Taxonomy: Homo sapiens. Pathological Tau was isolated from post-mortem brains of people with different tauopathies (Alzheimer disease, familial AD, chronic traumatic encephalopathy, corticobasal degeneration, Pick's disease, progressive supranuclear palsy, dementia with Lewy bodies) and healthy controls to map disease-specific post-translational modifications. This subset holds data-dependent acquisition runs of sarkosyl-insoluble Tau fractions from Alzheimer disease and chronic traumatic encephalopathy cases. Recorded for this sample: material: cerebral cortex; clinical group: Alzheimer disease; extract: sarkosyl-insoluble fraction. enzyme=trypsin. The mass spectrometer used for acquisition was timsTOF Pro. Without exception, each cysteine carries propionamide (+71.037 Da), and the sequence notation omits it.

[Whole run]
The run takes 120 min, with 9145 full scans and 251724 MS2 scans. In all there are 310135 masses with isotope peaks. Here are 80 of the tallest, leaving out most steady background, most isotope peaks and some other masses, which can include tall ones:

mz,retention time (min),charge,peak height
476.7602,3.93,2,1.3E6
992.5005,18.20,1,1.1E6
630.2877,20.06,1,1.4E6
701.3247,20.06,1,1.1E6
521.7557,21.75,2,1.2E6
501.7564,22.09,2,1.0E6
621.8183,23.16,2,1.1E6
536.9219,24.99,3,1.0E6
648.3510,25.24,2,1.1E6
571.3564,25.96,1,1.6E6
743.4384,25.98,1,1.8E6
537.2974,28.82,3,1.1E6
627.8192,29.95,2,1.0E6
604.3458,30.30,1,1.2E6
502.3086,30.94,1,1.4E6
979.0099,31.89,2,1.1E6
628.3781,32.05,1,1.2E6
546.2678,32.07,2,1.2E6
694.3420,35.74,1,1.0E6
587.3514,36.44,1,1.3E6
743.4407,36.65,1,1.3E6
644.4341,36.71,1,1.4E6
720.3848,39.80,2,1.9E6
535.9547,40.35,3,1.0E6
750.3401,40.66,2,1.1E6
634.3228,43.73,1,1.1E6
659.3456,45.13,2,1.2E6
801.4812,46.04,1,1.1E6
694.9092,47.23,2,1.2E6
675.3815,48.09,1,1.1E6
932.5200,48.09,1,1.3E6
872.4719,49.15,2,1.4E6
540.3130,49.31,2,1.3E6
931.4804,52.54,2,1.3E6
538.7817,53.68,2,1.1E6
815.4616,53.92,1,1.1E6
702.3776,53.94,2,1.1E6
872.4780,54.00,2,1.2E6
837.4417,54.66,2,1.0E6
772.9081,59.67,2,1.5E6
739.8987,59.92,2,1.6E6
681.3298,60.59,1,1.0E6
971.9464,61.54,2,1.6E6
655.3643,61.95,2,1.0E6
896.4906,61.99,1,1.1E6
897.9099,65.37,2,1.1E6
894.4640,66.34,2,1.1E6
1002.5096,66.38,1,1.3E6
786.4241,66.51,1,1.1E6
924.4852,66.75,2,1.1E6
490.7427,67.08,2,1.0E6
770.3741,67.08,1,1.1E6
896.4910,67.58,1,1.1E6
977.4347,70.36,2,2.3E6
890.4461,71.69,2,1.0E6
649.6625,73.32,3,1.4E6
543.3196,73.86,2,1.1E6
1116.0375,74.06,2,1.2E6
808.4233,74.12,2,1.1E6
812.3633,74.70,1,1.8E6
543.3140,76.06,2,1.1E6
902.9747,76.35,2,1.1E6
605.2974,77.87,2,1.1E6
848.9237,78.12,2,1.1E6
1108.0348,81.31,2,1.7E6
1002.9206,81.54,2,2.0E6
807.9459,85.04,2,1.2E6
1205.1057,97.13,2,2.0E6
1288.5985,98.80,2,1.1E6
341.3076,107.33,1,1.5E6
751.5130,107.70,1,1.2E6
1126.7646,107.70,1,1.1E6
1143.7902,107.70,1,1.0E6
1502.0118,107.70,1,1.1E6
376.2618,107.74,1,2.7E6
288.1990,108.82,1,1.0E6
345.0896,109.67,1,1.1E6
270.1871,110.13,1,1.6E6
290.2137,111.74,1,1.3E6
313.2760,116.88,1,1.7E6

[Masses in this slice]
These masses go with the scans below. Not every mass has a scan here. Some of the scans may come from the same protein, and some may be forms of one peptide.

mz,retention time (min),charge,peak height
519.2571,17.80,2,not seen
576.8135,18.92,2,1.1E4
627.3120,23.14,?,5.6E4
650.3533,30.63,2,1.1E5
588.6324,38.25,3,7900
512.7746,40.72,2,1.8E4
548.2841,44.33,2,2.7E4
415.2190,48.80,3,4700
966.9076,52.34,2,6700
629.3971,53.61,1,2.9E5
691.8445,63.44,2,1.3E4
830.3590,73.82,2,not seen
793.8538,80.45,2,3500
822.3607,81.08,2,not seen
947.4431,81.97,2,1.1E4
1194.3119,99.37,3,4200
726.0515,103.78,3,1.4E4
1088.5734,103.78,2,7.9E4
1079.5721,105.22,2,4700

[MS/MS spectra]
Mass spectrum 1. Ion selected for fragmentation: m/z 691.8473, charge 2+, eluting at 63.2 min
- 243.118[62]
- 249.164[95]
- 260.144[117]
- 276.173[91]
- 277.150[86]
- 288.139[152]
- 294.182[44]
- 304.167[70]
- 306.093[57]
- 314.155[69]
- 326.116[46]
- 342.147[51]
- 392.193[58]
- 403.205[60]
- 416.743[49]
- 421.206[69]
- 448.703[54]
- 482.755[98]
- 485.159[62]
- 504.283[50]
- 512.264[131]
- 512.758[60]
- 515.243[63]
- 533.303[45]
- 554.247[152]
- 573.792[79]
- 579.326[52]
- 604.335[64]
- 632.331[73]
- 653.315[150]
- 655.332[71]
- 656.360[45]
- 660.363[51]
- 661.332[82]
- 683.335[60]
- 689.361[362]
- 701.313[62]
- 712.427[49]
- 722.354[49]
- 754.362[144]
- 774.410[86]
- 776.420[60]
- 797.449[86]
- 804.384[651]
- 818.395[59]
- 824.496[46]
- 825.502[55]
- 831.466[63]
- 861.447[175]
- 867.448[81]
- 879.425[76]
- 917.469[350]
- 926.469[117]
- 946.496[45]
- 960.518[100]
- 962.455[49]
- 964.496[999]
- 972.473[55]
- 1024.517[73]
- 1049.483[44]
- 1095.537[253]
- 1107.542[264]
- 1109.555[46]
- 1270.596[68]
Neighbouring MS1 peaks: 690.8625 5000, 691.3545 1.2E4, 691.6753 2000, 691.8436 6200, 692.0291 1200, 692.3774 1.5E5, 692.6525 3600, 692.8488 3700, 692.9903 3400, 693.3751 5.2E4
Candidate: ICMPLTVDEYK
Certainty: 0.99
Alternative assignments: -
What each peak is: 260.144 a2, 288.139 b2, 421.206 y3-H2O, 482.755 y8++, 554.247 y4, 653.315 y5, 655.332 int. PLTVDE, 754.362 y6, 867.448 y7, 946.496 y8-H2O, 964.496 y8, 1095.537 y9

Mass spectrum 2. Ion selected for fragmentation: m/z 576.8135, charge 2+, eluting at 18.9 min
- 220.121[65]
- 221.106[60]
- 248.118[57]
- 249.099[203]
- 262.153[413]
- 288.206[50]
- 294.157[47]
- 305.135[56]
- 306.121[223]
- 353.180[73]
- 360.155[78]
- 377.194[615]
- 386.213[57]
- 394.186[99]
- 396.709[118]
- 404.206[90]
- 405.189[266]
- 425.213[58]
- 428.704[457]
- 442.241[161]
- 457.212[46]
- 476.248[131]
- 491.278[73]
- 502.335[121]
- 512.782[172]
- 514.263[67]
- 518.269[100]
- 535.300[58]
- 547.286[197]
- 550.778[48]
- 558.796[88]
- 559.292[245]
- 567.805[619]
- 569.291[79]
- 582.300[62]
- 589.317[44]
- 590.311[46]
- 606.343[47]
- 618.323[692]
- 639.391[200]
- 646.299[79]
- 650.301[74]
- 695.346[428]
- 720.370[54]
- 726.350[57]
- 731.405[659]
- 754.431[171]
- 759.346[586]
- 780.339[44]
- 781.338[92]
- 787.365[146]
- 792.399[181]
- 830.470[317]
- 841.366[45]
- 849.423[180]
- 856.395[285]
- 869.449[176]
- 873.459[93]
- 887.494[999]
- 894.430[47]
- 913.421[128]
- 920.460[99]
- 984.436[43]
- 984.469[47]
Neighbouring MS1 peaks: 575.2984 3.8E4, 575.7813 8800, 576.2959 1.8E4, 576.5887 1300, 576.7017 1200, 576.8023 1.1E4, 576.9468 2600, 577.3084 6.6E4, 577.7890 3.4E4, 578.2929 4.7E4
Candidate: QHGVIAAVDSR
Certainty: 0.99
Alternative assignments: -
What each peak is: 248.118 b2-H2O, 249.099 b2-NH3, 262.153 y2, 294.157 int. HGV, 305.135 b3-H2O, 306.121 b3-NH3, 360.155 y3-NH3, 404.206 b4-H2O, 405.189 b4-NH3, 476.248 y4, 512.782 y10++, 518.269 b5-NH3, 535.300 b5, 547.286 y5, 567.805 parent-H2O++, 589.317 b6-NH3, 606.343 b6, 618.323 y6, 731.405 y7, 830.470 y8, 873.459 b9-H2O, 887.494 y9

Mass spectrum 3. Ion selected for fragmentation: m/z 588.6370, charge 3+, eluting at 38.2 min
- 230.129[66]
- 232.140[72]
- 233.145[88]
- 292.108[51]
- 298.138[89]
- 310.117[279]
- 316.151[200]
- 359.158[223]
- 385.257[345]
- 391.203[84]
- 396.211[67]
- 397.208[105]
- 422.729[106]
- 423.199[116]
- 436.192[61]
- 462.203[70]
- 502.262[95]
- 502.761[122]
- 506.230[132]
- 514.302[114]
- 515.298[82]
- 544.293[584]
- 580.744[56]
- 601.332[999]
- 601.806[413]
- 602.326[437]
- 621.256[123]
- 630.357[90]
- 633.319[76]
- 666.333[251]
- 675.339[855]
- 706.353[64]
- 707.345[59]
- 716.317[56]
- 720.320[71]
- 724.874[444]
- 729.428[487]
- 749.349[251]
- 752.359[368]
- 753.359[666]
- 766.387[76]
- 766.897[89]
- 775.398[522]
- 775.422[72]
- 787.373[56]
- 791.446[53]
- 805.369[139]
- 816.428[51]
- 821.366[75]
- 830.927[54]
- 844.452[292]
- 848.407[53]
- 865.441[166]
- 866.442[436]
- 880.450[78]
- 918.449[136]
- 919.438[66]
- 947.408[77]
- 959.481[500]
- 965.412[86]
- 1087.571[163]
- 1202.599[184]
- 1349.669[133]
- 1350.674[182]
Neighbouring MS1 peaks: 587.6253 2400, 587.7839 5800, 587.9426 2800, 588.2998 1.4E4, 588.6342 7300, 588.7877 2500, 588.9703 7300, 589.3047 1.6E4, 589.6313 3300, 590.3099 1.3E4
Candidate: DVTVFDKDDKSEPIR
Certainty: 0.99
Alternative assignments: -
What each peak is: 298.138 b3-H2O, 316.151 b3, 359.158 int. DKD, 385.257 y3, 397.208 b4-H2O, 422.729 y7++, 514.302 y4, 544.293 y9++, 601.332 y5, 601.806 y10++, 666.333 y11-H2O++, 675.339 y11++, 724.874 y12++, 729.428 y6, 766.387 y13-H2O++, 775.398 y13++, 844.452 y7, 959.481 y8, 1087.571 y9, 1202.599 y10, 1349.669 y11, 1350.674 y11 isotope

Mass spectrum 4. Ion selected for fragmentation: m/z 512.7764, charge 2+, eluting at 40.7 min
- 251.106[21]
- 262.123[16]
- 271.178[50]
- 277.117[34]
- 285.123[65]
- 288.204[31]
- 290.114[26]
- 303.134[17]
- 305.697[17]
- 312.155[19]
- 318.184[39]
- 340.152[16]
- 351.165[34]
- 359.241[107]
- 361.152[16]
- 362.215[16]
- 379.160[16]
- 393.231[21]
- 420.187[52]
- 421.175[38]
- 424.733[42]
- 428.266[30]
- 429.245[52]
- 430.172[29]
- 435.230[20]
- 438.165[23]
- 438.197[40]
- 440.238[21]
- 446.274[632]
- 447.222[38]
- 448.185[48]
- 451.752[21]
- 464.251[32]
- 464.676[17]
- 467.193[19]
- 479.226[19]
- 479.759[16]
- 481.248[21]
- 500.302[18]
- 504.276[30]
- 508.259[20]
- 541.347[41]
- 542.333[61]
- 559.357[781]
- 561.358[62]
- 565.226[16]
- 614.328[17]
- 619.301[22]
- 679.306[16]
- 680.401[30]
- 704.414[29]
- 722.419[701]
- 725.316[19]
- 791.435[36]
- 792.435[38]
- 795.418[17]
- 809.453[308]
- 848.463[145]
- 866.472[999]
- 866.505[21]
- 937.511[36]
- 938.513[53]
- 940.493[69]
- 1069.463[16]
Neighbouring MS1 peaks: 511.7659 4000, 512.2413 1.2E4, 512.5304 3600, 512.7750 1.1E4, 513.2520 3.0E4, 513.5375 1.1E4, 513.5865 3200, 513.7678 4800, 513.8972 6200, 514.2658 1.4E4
Candidate: SAGSYISALR
Certainty: 0.99
Alternative assignments: -
What each peak is: 251.106 int. SY, 271.178 y2-NH3, 285.123 b4-H2O, 288.204 y2, 303.134 b4, 359.241 y3, 379.160 int. AGSY, 424.733 y8-H2O++, 428.266 y4-H2O, 429.245 y4-NH3, 446.274 y4, 448.185 b5-H2O, 541.347 y5-H2O, 542.333 y5-NH3, 559.357 y5, 704.414 y6-H2O, 722.419 y6, 791.435 y7-H2O, 792.435 y7-NH3, 809.453 y7, 848.463 y8-H2O, 866.472 y8, 937.511 y9

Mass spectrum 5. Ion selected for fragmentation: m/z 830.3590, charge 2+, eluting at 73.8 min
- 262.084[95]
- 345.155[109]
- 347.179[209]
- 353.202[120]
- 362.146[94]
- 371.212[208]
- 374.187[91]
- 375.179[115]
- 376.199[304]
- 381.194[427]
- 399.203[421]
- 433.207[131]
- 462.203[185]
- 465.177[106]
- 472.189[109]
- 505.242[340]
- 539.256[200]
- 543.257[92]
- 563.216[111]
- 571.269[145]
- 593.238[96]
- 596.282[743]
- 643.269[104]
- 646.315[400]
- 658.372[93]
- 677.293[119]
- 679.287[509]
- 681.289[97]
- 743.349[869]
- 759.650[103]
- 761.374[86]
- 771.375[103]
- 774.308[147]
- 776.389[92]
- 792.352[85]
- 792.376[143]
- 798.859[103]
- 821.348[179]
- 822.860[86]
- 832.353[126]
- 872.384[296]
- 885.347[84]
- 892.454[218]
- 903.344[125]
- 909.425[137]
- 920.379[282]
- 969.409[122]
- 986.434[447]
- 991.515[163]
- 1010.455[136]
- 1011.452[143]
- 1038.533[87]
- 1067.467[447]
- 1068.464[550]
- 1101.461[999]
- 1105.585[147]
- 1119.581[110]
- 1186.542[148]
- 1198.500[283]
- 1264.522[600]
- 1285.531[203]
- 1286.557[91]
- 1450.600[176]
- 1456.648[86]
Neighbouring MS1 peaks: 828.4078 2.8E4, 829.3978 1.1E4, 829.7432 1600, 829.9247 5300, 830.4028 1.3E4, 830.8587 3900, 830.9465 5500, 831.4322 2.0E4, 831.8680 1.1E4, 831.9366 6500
Candidate: GM[Oxidation]GLSMGSMICGWDK
Certainty: 0.99
Alternative assignments: -
What each peak is: 262.084 b3, 462.203 b5, 505.242 y4, 593.238 b6, 643.269 y11++, 679.287 y5, 792.376 y6, 821.348 parent-H2O++, 1010.455 y8, 1011.452 y8 isotope, 1067.467 y9, 1068.464 y9 isotope, 1198.500 y10, 1285.531 y11

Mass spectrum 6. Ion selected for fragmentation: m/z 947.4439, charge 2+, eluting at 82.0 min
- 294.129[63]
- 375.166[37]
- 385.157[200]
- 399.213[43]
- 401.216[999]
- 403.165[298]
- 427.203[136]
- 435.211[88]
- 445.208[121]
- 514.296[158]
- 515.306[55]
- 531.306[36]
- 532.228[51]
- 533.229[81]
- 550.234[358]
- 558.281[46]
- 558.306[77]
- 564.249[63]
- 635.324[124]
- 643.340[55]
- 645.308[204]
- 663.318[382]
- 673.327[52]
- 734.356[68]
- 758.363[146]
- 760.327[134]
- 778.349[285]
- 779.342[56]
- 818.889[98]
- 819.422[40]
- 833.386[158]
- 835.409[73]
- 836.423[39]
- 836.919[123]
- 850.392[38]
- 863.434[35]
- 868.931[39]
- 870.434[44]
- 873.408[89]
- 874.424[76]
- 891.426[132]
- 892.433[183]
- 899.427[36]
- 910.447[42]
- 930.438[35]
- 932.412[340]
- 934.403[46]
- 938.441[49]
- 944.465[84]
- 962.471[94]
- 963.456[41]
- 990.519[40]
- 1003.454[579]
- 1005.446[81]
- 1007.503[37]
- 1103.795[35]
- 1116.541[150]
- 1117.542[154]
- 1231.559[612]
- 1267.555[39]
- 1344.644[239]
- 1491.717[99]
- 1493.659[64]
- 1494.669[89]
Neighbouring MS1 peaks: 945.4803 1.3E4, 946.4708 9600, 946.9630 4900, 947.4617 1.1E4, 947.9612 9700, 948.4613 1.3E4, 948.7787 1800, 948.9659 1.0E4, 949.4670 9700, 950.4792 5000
Candidate: EVCFIDIACDEIPER
Certainty: 0.99
Alternative assignments: -
What each peak is: 375.166 a3, 385.157 b3-H2O, 401.216 y3, 403.165 b3, 514.296 y4, 532.228 b4-H2O, 550.234 b4, 635.324 a5, 643.340 y5, 645.308 b5-H2O, 663.318 b5, 758.363 y6, 760.327 b6-H2O, 778.349 b6, 833.386 y13++, 863.434 a7, 873.408 b7-H2O, 891.426 b7, 932.412 y7, 938.441 parent-H2O++, 944.465 b8-H2O, 962.471 b8, 1003.454 y8, 1116.541 y9, 1117.542 y9 isotope, 1231.559 y10, 1344.644 y11, 1491.717 y12, 1493.659 b12, 1494.669 b12 isotope

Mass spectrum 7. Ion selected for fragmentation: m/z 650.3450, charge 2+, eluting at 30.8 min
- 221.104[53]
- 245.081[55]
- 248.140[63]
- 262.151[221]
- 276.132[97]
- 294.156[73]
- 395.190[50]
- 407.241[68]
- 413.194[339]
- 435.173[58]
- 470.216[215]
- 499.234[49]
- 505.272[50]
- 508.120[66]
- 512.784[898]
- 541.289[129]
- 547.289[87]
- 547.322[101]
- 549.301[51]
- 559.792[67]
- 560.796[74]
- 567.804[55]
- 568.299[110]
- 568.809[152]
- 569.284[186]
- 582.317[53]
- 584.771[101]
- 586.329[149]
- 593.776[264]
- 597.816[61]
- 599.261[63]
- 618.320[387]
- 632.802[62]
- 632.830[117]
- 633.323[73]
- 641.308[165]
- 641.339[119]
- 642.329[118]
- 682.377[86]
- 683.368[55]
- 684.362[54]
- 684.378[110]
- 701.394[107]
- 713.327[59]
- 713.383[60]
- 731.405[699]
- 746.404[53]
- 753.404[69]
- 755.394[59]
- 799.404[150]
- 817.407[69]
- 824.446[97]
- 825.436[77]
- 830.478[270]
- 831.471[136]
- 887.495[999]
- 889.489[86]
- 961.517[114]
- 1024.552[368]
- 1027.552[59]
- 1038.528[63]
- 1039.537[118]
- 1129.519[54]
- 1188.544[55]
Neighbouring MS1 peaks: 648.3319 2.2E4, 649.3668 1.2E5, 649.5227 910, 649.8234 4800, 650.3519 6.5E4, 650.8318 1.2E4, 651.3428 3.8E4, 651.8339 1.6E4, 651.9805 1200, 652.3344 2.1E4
Relative to scan 2, the neutral mass is about 147.06 Da heavier. Shared peaks include scan 2's y2, y5, y6, y7, y8, y9 and y10++. Shifted by that mass: that scan's b5 to 682.377 (b6 here), b6 to 753.404 (b7 here).
Candidate: FQHGVIAAVDSR
Certainty: 0.99
Alternative assignments: -
What each peak is: 248.140 a2, 262.151 y2, 276.132 b2, 294.156 int. HGV, 395.190 b3-H2O, 407.241 int. HGVI, 413.194 b3, 470.216 b4, 512.784 y10++, 541.289 a5, 547.289 y5, 567.804 y11-H2O++, 568.299 y11-NH3++, 569.284 b5, 618.320 y6, 641.339 parent-H2O++, 682.377 b6, 713.383 y7-H2O, 731.405 y7, 753.404 b7, 824.446 b8, 830.478 y8, 887.495 y9, 1024.552 y10, 1038.528 b10

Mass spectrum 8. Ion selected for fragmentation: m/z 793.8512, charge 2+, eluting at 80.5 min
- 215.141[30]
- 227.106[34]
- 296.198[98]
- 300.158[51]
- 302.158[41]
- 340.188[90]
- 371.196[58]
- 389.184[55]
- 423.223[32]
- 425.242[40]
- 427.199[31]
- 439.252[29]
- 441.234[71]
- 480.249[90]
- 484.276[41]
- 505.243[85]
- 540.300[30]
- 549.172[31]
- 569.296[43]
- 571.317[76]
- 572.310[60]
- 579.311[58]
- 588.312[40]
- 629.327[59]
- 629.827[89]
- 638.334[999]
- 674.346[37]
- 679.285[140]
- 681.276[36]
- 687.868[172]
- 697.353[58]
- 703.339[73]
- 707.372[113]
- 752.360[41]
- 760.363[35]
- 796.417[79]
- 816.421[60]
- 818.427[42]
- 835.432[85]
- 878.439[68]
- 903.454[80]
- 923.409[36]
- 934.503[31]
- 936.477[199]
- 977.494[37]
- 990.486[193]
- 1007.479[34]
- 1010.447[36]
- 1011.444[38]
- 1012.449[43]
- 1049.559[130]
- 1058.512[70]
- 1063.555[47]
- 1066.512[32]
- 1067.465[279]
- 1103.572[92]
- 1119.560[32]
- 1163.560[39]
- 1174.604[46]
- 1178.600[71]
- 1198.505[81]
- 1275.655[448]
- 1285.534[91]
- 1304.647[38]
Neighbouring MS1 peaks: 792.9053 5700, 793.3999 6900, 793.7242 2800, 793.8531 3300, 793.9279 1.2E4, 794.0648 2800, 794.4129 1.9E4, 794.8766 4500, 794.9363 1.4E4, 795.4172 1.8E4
Relative to scan 5, the neutral mass is about 73.02 Da lighter. Recurring here: scan 5's y4, y5, y8, y9, y10 and y11. Moved by the same mass: that scan's b5 to 389.184 (b4 here).
Candidate: MGLSMGSMICGWDK
Certainty: 0.99
Alternative assignments: -
What each peak is: 302.158 b3, 389.184 b4, 505.243 y4, 679.285 y5, 923.409 y7, 1010.447 y8, 1011.444 y8 isotope, 1012.449 y8 2nd isotope, 1067.465 y9, 1198.505 y10, 1285.534 y11

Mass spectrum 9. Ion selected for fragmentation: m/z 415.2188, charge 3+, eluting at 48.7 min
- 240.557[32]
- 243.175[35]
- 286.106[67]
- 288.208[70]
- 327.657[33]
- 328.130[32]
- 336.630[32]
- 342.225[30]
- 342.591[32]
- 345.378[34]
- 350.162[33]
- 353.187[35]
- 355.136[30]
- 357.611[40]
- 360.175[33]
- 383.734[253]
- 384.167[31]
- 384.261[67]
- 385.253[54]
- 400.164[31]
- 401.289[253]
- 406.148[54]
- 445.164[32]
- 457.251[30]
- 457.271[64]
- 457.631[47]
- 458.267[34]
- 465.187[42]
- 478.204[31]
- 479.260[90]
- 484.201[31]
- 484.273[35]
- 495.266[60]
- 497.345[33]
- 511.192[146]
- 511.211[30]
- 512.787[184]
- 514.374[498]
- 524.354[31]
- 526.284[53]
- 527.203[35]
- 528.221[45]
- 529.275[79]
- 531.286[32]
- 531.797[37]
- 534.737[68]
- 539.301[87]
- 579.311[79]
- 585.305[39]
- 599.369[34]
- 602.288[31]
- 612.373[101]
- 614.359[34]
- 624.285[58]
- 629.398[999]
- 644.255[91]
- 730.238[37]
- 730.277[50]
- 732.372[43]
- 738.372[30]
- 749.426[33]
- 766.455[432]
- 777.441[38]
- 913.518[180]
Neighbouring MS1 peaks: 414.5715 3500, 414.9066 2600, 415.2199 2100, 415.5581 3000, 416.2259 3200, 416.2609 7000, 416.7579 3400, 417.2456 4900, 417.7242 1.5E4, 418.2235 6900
Candidate: SDQFHDILIR
Certainty: 0.99
Alternative assignments: -
What each peak is: 288.208 y2, 383.734 y6++, 384.261 y3-NH3, 400.164 int. FHD, 401.289 y3, 457.271 y7++, 479.260 int. HDIL, 497.345 y4-NH3, 512.787 y8-NH3++, 514.374 y4, 528.221 int. DQFH, 612.373 y5-NH3, 629.398 y5, 730.277 b6, 749.426 y6-NH3, 766.455 y6, 913.518 y7

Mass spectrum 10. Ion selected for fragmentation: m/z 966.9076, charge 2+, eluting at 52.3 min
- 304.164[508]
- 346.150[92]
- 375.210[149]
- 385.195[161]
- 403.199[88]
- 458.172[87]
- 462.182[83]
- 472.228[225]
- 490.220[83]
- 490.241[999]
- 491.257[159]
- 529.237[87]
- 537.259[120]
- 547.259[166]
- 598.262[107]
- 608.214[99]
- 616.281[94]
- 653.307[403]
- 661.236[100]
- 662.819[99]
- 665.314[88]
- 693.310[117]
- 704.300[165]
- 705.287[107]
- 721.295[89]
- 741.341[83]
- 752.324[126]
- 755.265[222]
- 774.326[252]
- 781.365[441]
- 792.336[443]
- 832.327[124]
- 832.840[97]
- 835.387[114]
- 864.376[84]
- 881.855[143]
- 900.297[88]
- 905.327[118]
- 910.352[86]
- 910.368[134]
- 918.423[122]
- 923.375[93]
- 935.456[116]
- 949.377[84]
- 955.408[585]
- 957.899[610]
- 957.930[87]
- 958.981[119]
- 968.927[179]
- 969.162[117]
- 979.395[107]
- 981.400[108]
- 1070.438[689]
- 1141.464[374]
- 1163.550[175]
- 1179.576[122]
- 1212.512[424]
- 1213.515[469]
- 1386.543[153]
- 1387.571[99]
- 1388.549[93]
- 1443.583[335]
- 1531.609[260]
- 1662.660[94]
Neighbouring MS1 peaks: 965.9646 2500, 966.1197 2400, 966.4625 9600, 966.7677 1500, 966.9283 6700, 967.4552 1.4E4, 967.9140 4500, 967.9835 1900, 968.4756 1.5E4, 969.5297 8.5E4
Candidate: LGTMSGCAADCQYWER
Certainty: 0.99
Alternative assignments: -
What each peak is: 304.164 y2, 385.195 b4-H2O, 403.199 b4, 472.228 b5-H2O, 490.241 b5, 529.237 b6-H2O, 547.259 b6, 653.307 y4, 693.310 a7, 721.295 b7, 774.326 b8-H2O, 781.365 y5, 792.336 b8, 881.855 y14++, 910.368 y15++, 955.408 y6, 957.899 parent-H2O++, 1070.438 y7, 1141.464 y8, 1212.512 y9, 1213.515 y9 isotope, 1386.543 y10, 1443.583 b13

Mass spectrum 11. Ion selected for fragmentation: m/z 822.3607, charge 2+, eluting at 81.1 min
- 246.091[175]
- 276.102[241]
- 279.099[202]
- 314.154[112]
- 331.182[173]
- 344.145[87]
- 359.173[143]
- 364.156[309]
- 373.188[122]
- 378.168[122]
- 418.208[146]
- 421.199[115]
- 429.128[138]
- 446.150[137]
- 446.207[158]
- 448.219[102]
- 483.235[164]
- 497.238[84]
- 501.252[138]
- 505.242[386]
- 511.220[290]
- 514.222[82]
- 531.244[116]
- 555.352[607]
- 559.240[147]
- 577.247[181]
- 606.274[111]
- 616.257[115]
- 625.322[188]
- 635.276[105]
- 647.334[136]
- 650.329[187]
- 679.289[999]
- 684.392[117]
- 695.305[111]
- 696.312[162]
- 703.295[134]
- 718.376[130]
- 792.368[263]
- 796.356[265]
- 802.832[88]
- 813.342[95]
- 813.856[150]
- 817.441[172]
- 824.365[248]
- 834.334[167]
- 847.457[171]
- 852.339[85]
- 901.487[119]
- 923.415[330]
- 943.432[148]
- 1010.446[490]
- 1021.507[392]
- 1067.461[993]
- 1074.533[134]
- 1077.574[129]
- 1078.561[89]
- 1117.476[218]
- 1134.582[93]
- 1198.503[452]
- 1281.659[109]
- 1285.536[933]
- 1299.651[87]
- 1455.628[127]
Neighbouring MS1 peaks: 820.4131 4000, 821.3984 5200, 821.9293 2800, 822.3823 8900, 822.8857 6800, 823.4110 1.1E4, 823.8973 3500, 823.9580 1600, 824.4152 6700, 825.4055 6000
Compared with scan 5, this peptide measures about 16.00 Da lighter. The peaks in common include that scan's y4, y5, y6, y8, y9, y10 and y11. Moved by the same mass: scan 5's b3 to 246.091, b5 to 446.207, b6 to 577.247.
Candidate: GMGLSMGSMICGWDK
Certainty: 0.99
Alternative assignments: -
What each peak is: 246.091 b3, 276.102 int. SMG, 331.182 a4, 359.173 b4, 446.207 b5, 448.219 y3, 505.242 y4, 559.240 b6-H2O, 577.247 b6, 616.257 b7-H2O, 679.289 y5, 703.295 b8-H2O, 792.368 y6, 813.342 parent-H2O++, 834.334 b9-H2O, 852.339 b9, 923.415 y7, 1010.446 y8, 1067.461 y9, 1198.503 y10, 1285.536 y11, 1455.628 y13

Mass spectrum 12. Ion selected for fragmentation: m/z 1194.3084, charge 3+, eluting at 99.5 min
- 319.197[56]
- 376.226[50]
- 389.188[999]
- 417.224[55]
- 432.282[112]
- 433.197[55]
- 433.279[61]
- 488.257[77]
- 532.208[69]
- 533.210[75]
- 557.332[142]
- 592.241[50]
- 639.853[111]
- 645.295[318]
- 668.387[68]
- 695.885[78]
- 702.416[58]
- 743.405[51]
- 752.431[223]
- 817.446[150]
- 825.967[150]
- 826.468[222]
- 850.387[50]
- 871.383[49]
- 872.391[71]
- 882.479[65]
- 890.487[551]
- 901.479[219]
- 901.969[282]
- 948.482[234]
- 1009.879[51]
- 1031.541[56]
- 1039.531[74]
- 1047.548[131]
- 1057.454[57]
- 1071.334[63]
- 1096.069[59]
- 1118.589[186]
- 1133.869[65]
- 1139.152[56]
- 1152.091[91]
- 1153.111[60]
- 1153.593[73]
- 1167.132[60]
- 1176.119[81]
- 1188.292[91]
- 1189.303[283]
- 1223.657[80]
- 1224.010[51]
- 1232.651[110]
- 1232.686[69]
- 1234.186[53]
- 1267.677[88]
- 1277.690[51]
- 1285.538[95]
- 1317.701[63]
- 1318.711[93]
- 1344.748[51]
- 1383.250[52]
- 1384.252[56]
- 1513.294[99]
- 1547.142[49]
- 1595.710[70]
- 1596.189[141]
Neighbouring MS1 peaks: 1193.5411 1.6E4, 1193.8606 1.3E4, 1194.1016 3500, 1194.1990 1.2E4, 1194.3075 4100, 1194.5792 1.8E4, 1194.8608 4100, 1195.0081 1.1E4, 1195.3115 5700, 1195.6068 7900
Candidate: GITSVVPSHQATVLLFEPSN[Deamidated]GTLLAVMDGNVITAK
Certainty: 0.80
Alternative assignments: -
What each peak is: 319.197 y3, 432.282 y4, 557.332 b6, 695.885 b14++, 702.416 y7, 743.405 y15-NH3++, 752.431 b15++, 817.446 y8, 825.967 b16++, 826.468 b16++ isotope, 890.487 b17++, 901.479 y18++, 948.482 y9, 1031.541 b20-NH3++, 1039.531 y20++, 1047.548 y10, 1096.069 y21++, 1118.589 y11, 1188.292 parent-H2O+++, 1223.657 b24-NH3++, 1267.677 b25++, 1277.690 b13, 1344.748 y13

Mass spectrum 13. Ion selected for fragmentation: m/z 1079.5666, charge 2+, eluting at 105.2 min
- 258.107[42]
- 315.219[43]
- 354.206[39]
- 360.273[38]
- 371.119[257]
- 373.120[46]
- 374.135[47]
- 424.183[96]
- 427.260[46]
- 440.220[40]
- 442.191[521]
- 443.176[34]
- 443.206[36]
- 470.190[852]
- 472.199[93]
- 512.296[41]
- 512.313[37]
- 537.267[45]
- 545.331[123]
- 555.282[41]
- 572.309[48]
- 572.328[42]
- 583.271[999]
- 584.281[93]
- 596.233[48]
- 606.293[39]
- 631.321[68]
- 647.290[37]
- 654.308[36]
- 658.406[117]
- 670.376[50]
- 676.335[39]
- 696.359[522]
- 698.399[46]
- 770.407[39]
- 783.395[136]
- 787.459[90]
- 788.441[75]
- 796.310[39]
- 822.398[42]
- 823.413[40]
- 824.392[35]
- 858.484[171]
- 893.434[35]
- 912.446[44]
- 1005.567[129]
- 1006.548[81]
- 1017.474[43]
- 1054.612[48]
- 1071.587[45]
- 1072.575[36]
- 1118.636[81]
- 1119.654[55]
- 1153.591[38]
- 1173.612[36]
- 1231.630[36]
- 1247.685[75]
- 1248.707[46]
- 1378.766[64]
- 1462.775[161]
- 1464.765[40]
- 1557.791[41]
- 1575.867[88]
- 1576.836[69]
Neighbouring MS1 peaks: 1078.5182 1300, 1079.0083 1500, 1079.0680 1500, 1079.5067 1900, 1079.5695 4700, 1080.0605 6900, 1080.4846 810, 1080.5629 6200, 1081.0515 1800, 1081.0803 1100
Candidate: [Glu->pyro-Glu]-ESGDVLLSGAEIFAELGEVIK
Certainty: 0.75
Alternative assignments: -
What each peak is: 258.107 int. GAE, 371.119 b4, 442.191 a5, 470.190 b5, 545.331 y5, 555.282 a6, 583.271 b6, 658.406 y6, 696.359 b7, 783.395 b8, 787.459 y7, 788.441 y15++, 822.398 b9-H2O, 858.484 y8, 893.434 b10-H2O, 1005.567 y9, 1118.636 y10, 1153.591 b12, 1247.685 y11, 1462.775 y14, 1575.867 y15

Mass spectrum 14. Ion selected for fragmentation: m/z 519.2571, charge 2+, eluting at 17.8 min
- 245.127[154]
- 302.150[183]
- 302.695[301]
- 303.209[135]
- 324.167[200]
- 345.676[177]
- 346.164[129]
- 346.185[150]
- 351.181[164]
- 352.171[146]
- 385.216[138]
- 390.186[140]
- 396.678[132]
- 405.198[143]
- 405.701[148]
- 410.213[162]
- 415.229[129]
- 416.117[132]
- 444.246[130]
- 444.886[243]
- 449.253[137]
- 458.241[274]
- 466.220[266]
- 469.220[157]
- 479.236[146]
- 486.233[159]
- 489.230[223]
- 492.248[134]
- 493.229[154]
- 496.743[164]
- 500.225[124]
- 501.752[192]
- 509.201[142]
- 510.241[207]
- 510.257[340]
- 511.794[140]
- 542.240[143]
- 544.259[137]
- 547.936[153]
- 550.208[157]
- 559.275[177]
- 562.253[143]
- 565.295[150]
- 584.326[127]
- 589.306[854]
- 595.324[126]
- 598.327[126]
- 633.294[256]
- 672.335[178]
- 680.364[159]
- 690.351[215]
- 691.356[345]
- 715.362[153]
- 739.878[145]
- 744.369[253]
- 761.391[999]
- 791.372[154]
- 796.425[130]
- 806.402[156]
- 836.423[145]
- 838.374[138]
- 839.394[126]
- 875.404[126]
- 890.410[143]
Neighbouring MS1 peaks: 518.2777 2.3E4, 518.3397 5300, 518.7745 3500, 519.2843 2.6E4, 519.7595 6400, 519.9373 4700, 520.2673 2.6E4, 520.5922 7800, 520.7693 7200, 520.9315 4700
Candidate: no confident match

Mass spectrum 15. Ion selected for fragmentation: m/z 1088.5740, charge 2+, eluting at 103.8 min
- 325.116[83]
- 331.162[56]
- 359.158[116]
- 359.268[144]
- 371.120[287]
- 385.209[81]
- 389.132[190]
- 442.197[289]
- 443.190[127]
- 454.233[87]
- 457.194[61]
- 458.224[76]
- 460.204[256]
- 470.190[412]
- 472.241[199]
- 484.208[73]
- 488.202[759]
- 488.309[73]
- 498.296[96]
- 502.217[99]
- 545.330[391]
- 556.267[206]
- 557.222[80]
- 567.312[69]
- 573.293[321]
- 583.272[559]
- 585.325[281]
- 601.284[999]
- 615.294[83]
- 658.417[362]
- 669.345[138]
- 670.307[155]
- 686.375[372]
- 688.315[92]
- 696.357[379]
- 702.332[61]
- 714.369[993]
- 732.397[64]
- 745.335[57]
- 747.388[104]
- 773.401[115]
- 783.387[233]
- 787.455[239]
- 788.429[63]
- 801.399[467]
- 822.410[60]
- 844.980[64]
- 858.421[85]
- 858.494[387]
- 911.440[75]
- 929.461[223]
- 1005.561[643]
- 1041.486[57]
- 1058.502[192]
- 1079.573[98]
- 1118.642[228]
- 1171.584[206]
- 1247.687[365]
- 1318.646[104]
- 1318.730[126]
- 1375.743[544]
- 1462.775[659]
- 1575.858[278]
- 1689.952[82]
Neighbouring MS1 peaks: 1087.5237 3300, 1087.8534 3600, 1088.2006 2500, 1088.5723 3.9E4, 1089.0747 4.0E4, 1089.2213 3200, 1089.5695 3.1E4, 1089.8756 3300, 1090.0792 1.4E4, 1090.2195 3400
Candidate: ESGDVLLSGAEIFAELGEVIK
Certainty: 0.99
Alternative assignments: -
What each peak is: 359.158 int. SGDV, 359.268 y3, 371.120 b4-H2O, 385.209 int. GDVL, 389.132 b4, 460.204 a5, 470.190 b5-H2O, 488.202 b5, 488.309 y4, 545.330 y5, 573.293 a6, 583.272 b6-H2O, 601.284 b6, 658.417 y6, 686.375 a7, 696.357 b7-H2O, 714.369 b7, 773.401 a8, 783.387 b8-H2O, 787.455 y7, 788.429 y15++, 801.399 b8, 844.980 y16++, 858.421 b9, 858.494 y8, 911.440 b10-H2O, 929.461 b10, 1005.561 y9, 1058.502 b11, 1079.573 parent-H2O++, 1118.642 y10, 1171.584 b12, 1247.687 y11, 1318.646 b13, 1318.730 y12, 1375.743 y13, 1462.775 y14, 1575.858 y15

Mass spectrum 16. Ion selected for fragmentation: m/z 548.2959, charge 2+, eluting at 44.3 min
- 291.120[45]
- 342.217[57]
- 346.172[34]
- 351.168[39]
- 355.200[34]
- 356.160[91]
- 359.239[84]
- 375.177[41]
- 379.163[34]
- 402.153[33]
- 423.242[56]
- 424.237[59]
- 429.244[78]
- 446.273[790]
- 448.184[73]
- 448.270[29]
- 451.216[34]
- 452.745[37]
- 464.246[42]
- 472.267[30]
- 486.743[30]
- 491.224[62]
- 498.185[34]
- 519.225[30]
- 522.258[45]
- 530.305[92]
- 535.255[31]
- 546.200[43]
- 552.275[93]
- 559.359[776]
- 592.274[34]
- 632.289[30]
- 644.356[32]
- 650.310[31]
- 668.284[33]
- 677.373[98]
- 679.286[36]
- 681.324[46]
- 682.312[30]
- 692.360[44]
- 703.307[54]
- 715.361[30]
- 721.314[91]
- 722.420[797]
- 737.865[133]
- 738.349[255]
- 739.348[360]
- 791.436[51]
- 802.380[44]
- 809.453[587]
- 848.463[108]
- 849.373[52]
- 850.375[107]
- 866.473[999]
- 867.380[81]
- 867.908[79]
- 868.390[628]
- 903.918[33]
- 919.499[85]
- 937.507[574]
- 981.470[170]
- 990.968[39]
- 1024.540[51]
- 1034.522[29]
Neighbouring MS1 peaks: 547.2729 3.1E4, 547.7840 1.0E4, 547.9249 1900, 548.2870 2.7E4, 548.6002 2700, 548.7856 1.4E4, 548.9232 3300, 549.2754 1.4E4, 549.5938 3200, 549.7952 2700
Compared with scan 4, the neutral mass is about 71.04 Da heavier. The peaks in common include scan 4's y3, y4, y5, y6, y7, y8 and y9.
Candidate: ASAGSYISALR
Certainty: 0.99
Alternative assignments: -
What each peak is: 342.217 y3-NH3, 356.160 b5-H2O, 359.239 y3, 379.163 int. AGSY, 429.244 y4-NH3, 446.273 y4, 451.216 int. SYIS, 519.225 b6-H2O, 559.359 y5, 650.310 b7, 722.420 y6, 791.436 y7-H2O, 809.453 y7, 848.463 y8-H2O, 866.473 y8, 919.499 y9-H2O, 937.507 y9, 1024.540 y10

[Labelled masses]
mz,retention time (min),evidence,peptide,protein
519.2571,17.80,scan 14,not assigned,-
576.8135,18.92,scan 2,QHGVIAAVDSR,PSMB8
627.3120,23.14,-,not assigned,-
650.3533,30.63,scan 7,FQHGVIAAVDSR,PSMB8
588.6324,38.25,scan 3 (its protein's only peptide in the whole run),DVTVFDKDDKSEPIR,MDH1 (rests on one peptide)
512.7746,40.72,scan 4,SAGSYISALR,PSMB8
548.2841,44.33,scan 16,ASAGSYISALR,PSMB8
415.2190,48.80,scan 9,SDQFHDILIR,PDCD6
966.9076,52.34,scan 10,LGTMSGCAADCQYWER,PSMB8
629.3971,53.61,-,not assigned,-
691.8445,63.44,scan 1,ICMPLTVDEYK,PITPNC1
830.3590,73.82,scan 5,GM[Oxidation]GLSMGSMICGWDK,PSMB8
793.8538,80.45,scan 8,MGLSMGSMICGWDK,PSMB8
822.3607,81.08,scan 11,GMGLSMGSMICGWDK,PSMB8
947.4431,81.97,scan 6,EVCFIDIACDEIPER,PITPNC1
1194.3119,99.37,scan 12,GITSVVPSHQATVLLFEPSN[Deamidated]GTLLAVMDGNVITAK (uncertain),"CRYM, if the peptide is right"
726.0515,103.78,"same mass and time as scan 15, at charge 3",ESGDVLLSGAEIFAELGEVIK,CRYM
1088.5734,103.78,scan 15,ESGDVLLSGAEIFAELGEVIK,CRYM
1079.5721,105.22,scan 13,[Glu->pyro-Glu]-ESGDVLLSGAEIFAELGEVIK (uncertain),"CRYM, if the peptide is right"

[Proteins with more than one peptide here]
- Scans 1 and 6: 2 peptides of Cytoplasmic phosphatidylinositol transfer protein 1 (PITPNC1, Q9UKF7). These scans cover residues 8-18 and 134-148 of its 332 residues.
- Scans 2, 4, 5, 7, 8, 10, 11 and 16: 7 peptides of Proteasome subunit beta type-8 (PSMB8, P28062). These scans cover residues 80-102, 114-129 and 164-178 of its 276 residues.